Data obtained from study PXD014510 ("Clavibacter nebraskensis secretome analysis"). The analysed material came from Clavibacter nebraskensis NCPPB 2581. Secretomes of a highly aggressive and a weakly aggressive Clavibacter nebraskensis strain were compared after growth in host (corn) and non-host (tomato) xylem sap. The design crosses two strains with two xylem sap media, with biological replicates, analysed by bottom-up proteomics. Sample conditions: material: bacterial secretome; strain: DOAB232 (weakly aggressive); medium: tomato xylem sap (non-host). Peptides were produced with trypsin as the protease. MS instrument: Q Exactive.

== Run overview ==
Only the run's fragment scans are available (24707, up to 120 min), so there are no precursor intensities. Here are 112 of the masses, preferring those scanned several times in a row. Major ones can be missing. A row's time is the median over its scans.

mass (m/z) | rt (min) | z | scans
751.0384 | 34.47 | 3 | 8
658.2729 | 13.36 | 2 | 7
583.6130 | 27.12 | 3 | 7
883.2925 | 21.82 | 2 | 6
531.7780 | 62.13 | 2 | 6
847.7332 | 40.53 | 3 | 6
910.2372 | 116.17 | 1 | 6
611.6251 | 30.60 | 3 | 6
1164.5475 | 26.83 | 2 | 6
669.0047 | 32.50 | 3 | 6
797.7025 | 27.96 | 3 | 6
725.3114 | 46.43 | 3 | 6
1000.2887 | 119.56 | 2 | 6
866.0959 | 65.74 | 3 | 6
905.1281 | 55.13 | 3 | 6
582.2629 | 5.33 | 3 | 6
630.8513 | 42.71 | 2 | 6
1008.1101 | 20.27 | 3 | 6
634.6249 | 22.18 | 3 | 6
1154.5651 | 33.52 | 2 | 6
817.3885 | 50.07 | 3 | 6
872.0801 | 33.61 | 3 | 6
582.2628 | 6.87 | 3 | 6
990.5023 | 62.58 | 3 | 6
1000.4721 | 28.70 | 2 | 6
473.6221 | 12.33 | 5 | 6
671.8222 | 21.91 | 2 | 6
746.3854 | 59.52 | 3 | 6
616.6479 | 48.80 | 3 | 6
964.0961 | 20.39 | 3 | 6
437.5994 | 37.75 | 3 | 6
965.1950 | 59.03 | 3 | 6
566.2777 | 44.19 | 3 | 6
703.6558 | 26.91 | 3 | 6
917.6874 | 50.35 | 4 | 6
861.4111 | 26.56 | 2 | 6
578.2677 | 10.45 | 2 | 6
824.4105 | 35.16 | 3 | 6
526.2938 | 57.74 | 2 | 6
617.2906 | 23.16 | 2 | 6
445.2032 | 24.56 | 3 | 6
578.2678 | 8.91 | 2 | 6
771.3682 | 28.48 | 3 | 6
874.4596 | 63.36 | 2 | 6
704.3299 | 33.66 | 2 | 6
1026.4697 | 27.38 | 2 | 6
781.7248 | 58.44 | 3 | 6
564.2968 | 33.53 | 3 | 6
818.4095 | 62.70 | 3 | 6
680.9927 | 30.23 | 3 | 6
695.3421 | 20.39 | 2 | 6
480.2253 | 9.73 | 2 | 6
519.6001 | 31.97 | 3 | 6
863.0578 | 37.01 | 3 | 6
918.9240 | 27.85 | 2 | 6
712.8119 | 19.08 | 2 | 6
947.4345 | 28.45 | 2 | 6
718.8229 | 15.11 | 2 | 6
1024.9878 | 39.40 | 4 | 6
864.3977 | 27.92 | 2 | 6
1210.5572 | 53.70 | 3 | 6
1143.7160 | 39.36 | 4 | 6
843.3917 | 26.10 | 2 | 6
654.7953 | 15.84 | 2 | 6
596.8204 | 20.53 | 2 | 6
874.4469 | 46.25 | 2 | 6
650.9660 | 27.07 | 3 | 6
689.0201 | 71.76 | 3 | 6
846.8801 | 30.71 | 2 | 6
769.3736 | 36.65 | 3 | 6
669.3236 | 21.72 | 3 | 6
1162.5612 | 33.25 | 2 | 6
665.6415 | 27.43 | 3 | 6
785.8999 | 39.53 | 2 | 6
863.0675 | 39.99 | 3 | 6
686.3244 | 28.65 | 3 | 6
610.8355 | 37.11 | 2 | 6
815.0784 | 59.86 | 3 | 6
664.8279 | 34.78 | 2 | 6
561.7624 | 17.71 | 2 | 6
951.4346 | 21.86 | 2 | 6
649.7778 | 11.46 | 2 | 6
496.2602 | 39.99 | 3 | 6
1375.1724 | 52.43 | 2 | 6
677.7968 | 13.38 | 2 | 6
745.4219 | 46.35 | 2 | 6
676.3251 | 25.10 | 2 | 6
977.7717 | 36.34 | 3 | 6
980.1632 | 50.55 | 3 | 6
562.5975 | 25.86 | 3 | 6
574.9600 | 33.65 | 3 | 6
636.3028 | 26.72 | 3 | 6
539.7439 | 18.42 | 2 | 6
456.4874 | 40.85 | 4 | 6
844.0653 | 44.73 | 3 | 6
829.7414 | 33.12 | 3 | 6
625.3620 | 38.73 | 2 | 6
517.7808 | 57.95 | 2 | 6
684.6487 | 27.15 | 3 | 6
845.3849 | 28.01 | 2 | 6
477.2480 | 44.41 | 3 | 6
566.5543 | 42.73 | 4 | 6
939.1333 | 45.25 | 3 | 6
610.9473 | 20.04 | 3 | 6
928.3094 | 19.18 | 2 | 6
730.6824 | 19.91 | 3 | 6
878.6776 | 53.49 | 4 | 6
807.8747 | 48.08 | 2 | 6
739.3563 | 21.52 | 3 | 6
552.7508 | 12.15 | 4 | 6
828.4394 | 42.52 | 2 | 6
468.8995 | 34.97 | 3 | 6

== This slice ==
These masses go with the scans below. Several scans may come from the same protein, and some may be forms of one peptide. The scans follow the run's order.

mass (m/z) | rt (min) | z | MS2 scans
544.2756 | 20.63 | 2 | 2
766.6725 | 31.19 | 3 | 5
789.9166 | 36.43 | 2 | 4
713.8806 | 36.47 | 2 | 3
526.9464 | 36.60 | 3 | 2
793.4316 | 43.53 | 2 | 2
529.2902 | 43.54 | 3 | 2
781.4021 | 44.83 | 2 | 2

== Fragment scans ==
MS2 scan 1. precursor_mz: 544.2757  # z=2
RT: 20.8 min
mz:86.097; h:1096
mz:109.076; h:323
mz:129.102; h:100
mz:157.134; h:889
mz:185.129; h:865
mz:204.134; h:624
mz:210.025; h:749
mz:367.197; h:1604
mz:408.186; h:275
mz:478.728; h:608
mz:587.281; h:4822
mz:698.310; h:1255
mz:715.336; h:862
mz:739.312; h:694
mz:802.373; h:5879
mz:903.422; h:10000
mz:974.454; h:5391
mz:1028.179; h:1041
Fragment assignments: {"y2+ +GK": 204.134, "y3+ +Y": 367.197, "y5+ +GY": 587.281, "y6+ +Q": 715.336, "y7+ +S": 802.373, "y8+ +T": 903.422, "y9+ +A": 974.454, "b2+ +IA": 185.129, "y1-H2O+": 129.102, "y6-NH3+": 698.310, "y9-H2O++": 478.728, "a2+": 157.134, "L/I immonium": 86.097}
Hits:
1. IATSQGYYGK	almost certain
Protein: Hypothetical secreted protein (CMN_01218, A0AAI8ZHN6)

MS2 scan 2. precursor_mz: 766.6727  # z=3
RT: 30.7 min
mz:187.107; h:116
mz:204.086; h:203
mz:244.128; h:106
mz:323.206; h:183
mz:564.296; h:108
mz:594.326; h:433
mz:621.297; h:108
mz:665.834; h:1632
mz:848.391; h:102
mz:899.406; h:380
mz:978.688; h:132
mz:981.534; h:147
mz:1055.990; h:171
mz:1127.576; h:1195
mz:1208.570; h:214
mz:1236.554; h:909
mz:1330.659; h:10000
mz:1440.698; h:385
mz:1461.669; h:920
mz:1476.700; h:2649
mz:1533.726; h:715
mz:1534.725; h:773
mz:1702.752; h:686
Fragment assignments: no ion series assigned
Hits: not identified

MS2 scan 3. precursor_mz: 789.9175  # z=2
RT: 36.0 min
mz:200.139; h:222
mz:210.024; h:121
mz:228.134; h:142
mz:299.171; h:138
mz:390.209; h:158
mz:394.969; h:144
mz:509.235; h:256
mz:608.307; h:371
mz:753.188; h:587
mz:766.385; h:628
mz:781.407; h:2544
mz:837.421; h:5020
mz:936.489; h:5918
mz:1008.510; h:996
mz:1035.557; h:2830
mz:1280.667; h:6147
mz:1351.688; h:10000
Fragment assignments: {"y4+": 390.209, "y7+ +FTQ": 766.385, "y8+ +A": 837.421, "y9+ +V": 936.489, "y10+ +V": 1035.557, "y13+ +SGT": 1280.667, "y14+ +A": 1351.688, "b2+ +QV": 228.134, "b3+ +A": 299.171, "a2+": 200.139, "precursor-NH3++": 781.407}
Hits:
1. QVASGTVVAFTQSGAR	highly likely
Protein: Hypothetical secreted protein (CMN_01218, A0AAI8ZHN6)

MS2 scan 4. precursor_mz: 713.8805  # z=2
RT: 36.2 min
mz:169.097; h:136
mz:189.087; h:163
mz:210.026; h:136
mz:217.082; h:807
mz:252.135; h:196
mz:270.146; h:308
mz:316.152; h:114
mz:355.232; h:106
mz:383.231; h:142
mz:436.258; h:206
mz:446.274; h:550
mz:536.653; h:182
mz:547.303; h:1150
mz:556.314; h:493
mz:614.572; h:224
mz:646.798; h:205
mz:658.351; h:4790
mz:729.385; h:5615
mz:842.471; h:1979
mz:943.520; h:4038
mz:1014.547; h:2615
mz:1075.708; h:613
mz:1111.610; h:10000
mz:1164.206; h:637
Fragment assignments: {"y4+": 446.274, "y6+ +PD": 658.351, "y7+ +A": 729.385, "y8+ +L": 842.471, "y9+ +T": 943.520, "y10+ +A": 1014.547, "y11+ +P": 1111.610, "y11++": 556.314, "b2+ +SE": 217.082, "b3+ +V": 316.152, "y11-H2O++": 547.303, "a2+": 189.087, "int PA": 169.097, "int PAT-H2O": 252.135, "int PAT": 270.146, "int PATL": 383.231}
Hits:
1. SEVPATLAPDGTIR	almost certain
Protein: Hypothetical secreted protein (CMN_01218, A0AAI8ZHN6)

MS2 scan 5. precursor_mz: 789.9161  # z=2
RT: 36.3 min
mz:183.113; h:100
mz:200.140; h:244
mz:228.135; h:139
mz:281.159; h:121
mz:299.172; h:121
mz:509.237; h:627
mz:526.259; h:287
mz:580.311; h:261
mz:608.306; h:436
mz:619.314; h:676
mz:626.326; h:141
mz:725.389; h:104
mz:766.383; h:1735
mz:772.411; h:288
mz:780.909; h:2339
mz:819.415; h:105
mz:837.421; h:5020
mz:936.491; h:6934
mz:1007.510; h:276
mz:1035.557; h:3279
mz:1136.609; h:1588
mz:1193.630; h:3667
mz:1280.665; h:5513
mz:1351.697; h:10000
Same precursor as scan 3 and at about the same time. Recurring here: scan 3's b2+, b3+, y7+, y8+, y9+, y10+, y13+ and y14+.
Fragment assignments: {"y6+": 619.314, "y7+ +F": 766.383, "y8+ +A": 837.421, "y9+ +V": 936.491, "y10+ +V": 1035.557, "y11+ +T": 1136.609, "y12+ +G": 1193.630, "y13+ +S": 1280.665, "y14+ +A": 1351.697, "b2+ +QV": 228.135, "b3+ +A": 299.172, "y8-H2O+": 819.415, "b3-H2O+": 281.159, "b6-H2O+": 526.259, "b8-NH3+": 725.389, "a2+": 200.140, "precursor-H2O++": 780.909}
Hits:
1. QVASGTVVAFTQSGAR	almost certain
Protein: Hypothetical secreted protein (CMN_01218, A0AAI8ZHN6)

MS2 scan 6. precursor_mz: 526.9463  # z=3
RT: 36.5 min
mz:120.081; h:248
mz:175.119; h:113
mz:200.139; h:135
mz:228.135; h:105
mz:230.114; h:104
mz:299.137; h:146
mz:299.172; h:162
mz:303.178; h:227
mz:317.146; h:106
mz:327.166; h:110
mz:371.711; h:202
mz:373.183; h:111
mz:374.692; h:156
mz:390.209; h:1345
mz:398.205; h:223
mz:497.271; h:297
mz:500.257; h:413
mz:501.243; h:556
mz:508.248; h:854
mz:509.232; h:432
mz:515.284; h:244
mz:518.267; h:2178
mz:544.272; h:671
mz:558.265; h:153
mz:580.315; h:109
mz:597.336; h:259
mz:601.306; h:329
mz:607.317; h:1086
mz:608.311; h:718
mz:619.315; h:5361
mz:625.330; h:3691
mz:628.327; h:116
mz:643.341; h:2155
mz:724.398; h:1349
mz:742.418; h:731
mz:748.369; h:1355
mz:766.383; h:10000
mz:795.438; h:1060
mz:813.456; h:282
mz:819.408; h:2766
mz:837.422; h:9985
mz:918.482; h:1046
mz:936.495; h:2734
The same neutral mass as scan 5, in a different charge state and at about the same time. Recurring here: scan 5's b2+, b3+, y6+, y7+, y8+ and y9+.
Fragment assignments: {"y1+ +R": 175.119, "y3+ +GA": 303.178, "y4+ +S": 390.209, "y5+ +Q": 518.267, "y6+ +T": 619.315, "y7+ +F": 766.383, "y8+ +A": 837.422, "y9+ +V": 936.495, "b2+ +QV": 228.135, "b3+ +A": 299.172, "b6+ +SGT": 544.272, "b7+ +V": 643.341, "y4-NH3+": 373.183, "y5-H2O+": 500.257, "y5-NH3+": 501.243, "y6-H2O+": 601.306, "y7-H2O+": 748.369, "y7-H2O++": 374.692, "y8-H2O+": 819.408, "y9-H2O+": 918.482, "b7-H2O+": 625.330, "b8-H2O+": 724.398, "b9-H2O+": 795.438, "a2+": 200.139, "int TQ": 230.114, "int TQS-H2O": 299.137, "int TQS": 317.146, "F immonium": 120.081}
Hits:
1. QVASGTVVAFTQSGAR	almost certain
Protein: Hypothetical secreted protein (CMN_01218, A0AAI8ZHN6)

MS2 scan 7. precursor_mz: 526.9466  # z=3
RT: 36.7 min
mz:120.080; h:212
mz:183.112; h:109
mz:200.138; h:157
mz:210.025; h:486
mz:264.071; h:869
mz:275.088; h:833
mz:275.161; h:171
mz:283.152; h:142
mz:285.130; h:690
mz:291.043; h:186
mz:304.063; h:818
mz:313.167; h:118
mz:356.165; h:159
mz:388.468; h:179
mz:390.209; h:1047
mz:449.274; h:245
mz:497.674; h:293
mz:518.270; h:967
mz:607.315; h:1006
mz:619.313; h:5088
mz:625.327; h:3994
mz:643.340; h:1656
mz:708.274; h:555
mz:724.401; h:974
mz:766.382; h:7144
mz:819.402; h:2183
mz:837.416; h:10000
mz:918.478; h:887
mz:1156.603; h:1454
The same neutral mass as scan 5, in a different charge state and at about the same time. Recurring here: scan 5's y6+, y7+ and y8+.
Fragment assignments: {"y4+": 390.209, "y5+ +Q": 518.270, "y6+ +T": 619.313, "y7+ +F": 766.382, "y8+ +A": 837.416, "b7+": 643.340, "y8-H2O+": 819.402, "y9-H2O+": 918.478, "b7-H2O+": 625.327, "b8-H2O+": 724.401, "a2+": 200.138, "F immonium": 120.080}
Hits:
1. QVASGTVVAFTQSGAR	highly likely
Protein: Hypothetical secreted protein (CMN_01218, A0AAI8ZHN6)

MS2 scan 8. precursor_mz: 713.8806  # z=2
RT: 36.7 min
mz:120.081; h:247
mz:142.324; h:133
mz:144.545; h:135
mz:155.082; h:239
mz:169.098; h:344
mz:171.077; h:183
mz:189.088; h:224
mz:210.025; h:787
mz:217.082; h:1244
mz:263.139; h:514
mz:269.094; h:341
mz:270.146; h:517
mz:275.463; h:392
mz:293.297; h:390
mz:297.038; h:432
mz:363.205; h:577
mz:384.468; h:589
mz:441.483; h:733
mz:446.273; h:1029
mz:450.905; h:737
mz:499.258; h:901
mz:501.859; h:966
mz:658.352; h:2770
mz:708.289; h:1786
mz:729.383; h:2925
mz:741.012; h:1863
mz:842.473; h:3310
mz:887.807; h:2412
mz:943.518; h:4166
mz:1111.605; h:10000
The same precursor as scan 4. Shared peaks include scan 4's b2+, y4+, y6+, y7+, y8+, y9+ and y11+.
Fragment assignments: {"y4+": 446.273, "y6+ +PD": 658.352, "y7+ +A": 729.383, "y8+ +L": 842.473, "y9+ +T": 943.518, "y11+ +PA": 1111.605, "b2+ +SE": 217.082, "a2+": 189.088, "int PA": 169.098, "int PAT": 270.146}
Hits:
1. SEVPATLAPDGTIR	almost certain
Protein: Hypothetical secreted protein (CMN_01218, A0AAI8ZHN6)

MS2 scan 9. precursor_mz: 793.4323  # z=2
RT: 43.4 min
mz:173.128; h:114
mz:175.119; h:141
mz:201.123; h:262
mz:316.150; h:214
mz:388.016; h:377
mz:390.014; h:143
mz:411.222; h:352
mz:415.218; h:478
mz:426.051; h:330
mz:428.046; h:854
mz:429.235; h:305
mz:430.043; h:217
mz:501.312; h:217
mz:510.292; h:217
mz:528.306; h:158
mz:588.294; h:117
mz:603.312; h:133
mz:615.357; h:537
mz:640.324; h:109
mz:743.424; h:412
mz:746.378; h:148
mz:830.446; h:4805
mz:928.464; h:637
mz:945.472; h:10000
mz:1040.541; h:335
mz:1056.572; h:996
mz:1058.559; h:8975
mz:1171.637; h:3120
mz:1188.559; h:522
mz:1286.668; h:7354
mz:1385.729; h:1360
Fragment assignments: {"y1+ +R": 175.119, "y4+ +QVV": 501.312, "y5+ +N": 615.357, "y7+ +SQ": 830.446, "y8+ +D": 945.472, "y9+ +L": 1058.559, "y10+ +L": 1171.637, "y11+ +D": 1286.668, "y12+ +V": 1385.729, "b2+ +VT": 201.123, "b4+ +VD": 415.218, "b5+ +L": 528.306, "y9-H2O+": 1040.541, "b5-H2O+": 510.292, "a2+": 173.128, "int TVD": 316.150, "int TVDL": 429.235}
Hits:
1. VTVDLLDSQNQVVR	almost certain
Protein: Hypothetical secreted protein (CMN_01218, A0AAI8ZHN6)

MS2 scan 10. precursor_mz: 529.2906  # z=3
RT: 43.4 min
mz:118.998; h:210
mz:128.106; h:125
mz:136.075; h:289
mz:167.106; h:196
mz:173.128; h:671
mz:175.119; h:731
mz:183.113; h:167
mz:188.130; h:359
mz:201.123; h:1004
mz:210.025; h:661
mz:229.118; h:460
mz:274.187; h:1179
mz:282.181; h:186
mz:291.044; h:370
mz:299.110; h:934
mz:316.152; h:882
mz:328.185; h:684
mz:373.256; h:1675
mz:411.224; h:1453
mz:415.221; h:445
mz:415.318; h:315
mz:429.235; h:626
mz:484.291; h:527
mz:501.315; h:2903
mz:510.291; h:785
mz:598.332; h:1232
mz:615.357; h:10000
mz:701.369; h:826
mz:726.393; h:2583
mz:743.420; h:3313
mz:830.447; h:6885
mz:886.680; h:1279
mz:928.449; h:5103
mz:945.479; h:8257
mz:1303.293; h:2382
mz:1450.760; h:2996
The same neutral mass as scan 9, in a different charge state and at about the same time. The peaks in common include that scan's b2+, b4+, y1+, y4+, y5+, y7+ and y8+.
Fragment assignments: {"y1+ +R": 175.119, "y2+ +V": 274.187, "y3+ +V": 373.256, "y4+ +Q": 501.315, "y5+ +N": 615.357, "y6+ +Q": 743.420, "y7+ +S": 830.447, "y8+ +D": 945.479, "b2+ +VT": 201.123, "b4+ +VD": 415.221, "y4-NH3+": 484.291, "y5-NH3+": 598.332, "y6-NH3+": 726.393, "y8-NH3+": 928.449, "b2-H2O+": 183.113, "b3-H2O+": 282.181, "b5-H2O+": 510.291, "a2+": 173.128, "int DL": 229.118, "int TVD": 316.152, "int VDL": 328.185, "int TVDL": 429.235}
Hits:
1. VTVDLLDSQNQVVR	almost certain
Protein: Hypothetical secreted protein (CMN_01218, A0AAI8ZHN6)

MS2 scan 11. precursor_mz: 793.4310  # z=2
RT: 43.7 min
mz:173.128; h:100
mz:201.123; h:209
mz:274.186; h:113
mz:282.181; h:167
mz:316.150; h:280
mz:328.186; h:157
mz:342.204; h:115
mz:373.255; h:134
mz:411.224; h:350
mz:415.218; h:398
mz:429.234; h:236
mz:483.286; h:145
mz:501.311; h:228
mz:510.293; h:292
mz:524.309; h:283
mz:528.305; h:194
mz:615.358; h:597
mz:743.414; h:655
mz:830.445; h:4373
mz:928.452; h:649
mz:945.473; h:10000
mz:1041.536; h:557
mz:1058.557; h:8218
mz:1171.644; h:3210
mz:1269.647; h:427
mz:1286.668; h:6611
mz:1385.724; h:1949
Same neutral mass as scan 10, at another charge and at about the same time. Recurring here: scan 10's b4+, y2+, y3+, y4+, y5+, y6+, y7+ and y8+.
Fragment assignments: {"y2+ +VR": 274.186, "y3+ +V": 373.255, "y4+ +Q": 501.311, "y5+ +N": 615.358, "y6+ +Q": 743.414, "y7+ +S": 830.445, "y8+ +D": 945.473, "y9+ +L": 1058.557, "y10+ +L": 1171.644, "y11+ +D": 1286.668, "y12+ +V": 1385.724, "b2+ +VT": 201.123, "b4+ +VD": 415.218, "b5+ +L": 528.305, "y8-NH3+": 928.452, "y9-NH3+": 1041.536, "y11-NH3+": 1269.647, "b3-H2O+": 282.181, "b5-H2O+": 510.293, "a2+": 173.128, "int TVD": 316.150, "int VDL": 328.186, "int DLL": 342.204, "int TVDL": 429.234}
Hits:
1. VTVDLLDSQNQVVR	almost certain
Protein: Hypothetical secreted protein (CMN_01218, A0AAI8ZHN6)

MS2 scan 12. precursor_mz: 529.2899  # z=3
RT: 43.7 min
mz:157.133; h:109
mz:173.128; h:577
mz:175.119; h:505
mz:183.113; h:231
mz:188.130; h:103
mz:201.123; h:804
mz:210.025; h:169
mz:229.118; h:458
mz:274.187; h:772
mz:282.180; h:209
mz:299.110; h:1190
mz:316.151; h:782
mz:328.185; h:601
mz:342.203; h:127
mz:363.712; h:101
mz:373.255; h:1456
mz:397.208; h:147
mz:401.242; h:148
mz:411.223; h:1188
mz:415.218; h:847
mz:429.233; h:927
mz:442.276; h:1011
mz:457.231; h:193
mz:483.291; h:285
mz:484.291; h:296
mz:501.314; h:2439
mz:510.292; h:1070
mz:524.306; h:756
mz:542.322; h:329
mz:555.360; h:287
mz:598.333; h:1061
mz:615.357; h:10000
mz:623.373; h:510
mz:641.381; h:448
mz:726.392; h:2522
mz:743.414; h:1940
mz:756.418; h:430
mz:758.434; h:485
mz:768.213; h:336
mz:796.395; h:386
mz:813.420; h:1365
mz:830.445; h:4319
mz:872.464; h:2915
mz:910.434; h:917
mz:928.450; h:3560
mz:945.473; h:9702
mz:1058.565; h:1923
The same neutral mass as scan 11, at another charge and at about the same time. Shared peaks include scan 11's y2+, y3+, y4+, y5+, y6+, y7+, y8+ and y9+.
Fragment assignments: {"y1+ +R": 175.119, "y2+ +V": 274.187, "y3+ +V": 373.255, "y4+ +Q": 501.314, "y5+ +N": 615.357, "y6+ +Q": 743.414, "y7+ +S": 830.445, "y8+ +D": 945.473, "y9+ +L": 1058.565, "b2+ +VT": 201.123, "b4+ +VD": 415.218, "b6+ +LL": 641.381, "b7+ +D": 756.418, "y4-NH3+": 484.291, "y5-NH3+": 598.333, "y6-NH3+": 726.392, "y7-NH3+": 813.420, "y8-NH3+": 928.450, "b2-H2O+": 183.113, "b3-H2O+": 282.180, "b4-H2O+": 397.208, "b5-H2O+": 510.292, "b6-H2O+": 623.373, "a2+": 173.128, "int DL": 229.118, "int TVD": 316.151, "int VDL": 328.185, "int DLL": 342.203, "int TVDL": 429.233, "int DLLD": 457.231}
Hits:
1. VTVDLLDSQNQVVR	almost certain
Protein: Hypothetical secreted protein (CMN_01218, A0AAI8ZHN6)

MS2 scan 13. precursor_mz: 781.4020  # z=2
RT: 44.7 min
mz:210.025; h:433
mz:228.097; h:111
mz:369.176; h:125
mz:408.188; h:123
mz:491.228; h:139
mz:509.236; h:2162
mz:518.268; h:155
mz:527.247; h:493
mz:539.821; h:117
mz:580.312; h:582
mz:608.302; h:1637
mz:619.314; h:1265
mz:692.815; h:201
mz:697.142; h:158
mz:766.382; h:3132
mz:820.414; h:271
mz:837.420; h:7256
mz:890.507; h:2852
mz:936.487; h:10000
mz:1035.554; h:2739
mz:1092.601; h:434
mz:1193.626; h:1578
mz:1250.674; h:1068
Against scan 6, the neutral mass is about 17.03 Da lighter. Recurring here: scan 6's y5+, y6+, y7+, y8+ and y9+. Moved by the same mass: scan 6's b6+ to 527.247.
Fragment assignments: {"y5+": 518.268, "y6+ +T": 619.314, "y7+ +F": 766.382, "y8+ +A": 837.420, "y9+ +V": 936.487, "y10+ +V": 1035.554, "y12+ +GT": 1193.626, "b4+": 369.176, "b6+ +GT": 527.247, "b5-H2O+": 408.188, "b6-H2O+": 509.236, "b7-H2O+": 608.302}
Hits:
1. (pyro)-QVASGTVVAFTQSGAR	highly likely
Protein: Hypothetical secreted protein (CMN_01218, A0AAI8ZHN6)

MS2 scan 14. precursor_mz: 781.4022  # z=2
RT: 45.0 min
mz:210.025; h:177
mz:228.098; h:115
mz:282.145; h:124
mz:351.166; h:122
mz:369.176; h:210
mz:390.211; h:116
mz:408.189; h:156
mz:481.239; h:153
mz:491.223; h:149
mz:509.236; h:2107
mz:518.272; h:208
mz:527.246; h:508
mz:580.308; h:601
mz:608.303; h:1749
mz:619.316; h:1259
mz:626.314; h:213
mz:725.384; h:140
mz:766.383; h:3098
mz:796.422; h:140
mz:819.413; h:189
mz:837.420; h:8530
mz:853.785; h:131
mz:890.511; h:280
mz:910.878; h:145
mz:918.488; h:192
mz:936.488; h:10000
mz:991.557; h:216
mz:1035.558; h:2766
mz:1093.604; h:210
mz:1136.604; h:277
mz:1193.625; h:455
The same precursor as scan 13 and at about the same time. Recurring here: scan 13's b6+, y5+, y6+, y7+, y8+, y9+, y10+ and y12+.
Fragment assignments: {"y4+": 390.211, "y5+ +Q": 518.272, "y6+ +T": 619.316, "y7+ +F": 766.383, "y8+ +A": 837.420, "y9+ +V": 936.488, "y10+ +V": 1035.558, "y11+ +T": 1136.604, "y12+ +G": 1193.625, "b3+ +(pyro)-QVA": 282.145, "b4+ +S": 369.176, "b6+ +GT": 527.246, "b7+ +V": 626.314, "b8+ +V": 725.384, "b9+ +A": 796.422, "y8-H2O+": 819.413, "b4-H2O+": 351.166, "b5-H2O+": 408.189, "b6-H2O+": 509.236, "b7-H2O+": 608.303}
Hits:
1. (pyro)-QVASGTVVAFTQSGAR	almost certain
Protein: Hypothetical secreted protein (CMN_01218, A0AAI8ZHN6)

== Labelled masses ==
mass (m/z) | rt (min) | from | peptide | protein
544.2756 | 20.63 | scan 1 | IATSQGYYGK | Hypothetical secreted protein (A0AAI8ZHN6)
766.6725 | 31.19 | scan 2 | unassigned | -
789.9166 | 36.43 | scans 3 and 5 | QVASGTVVAFTQSGAR | Hypothetical secreted protein (A0AAI8ZHN6)
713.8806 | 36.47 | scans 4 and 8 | SEVPATLAPDGTIR | Hypothetical secreted protein (A0AAI8ZHN6)
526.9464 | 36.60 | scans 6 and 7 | QVASGTVVAFTQSGAR | Hypothetical secreted protein (A0AAI8ZHN6)
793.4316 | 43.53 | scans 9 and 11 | VTVDLLDSQNQVVR | Hypothetical secreted protein (A0AAI8ZHN6)
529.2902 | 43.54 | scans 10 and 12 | VTVDLLDSQNQVVR | Hypothetical secreted protein (A0AAI8ZHN6)
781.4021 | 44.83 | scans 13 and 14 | (pyro)-QVASGTVVAFTQSGAR | Hypothetical secreted protein (A0AAI8ZHN6)

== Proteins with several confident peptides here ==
- Scans 1, 3, 4, 5, 6, 7, 8, 9, 10, 11, 12, 13 and 14: 4 peptides of Hypothetical secreted protein (CMN_01218, A0AAI8ZHN6). These scans cover residues 238-247 and 253-296 of its 301 residues.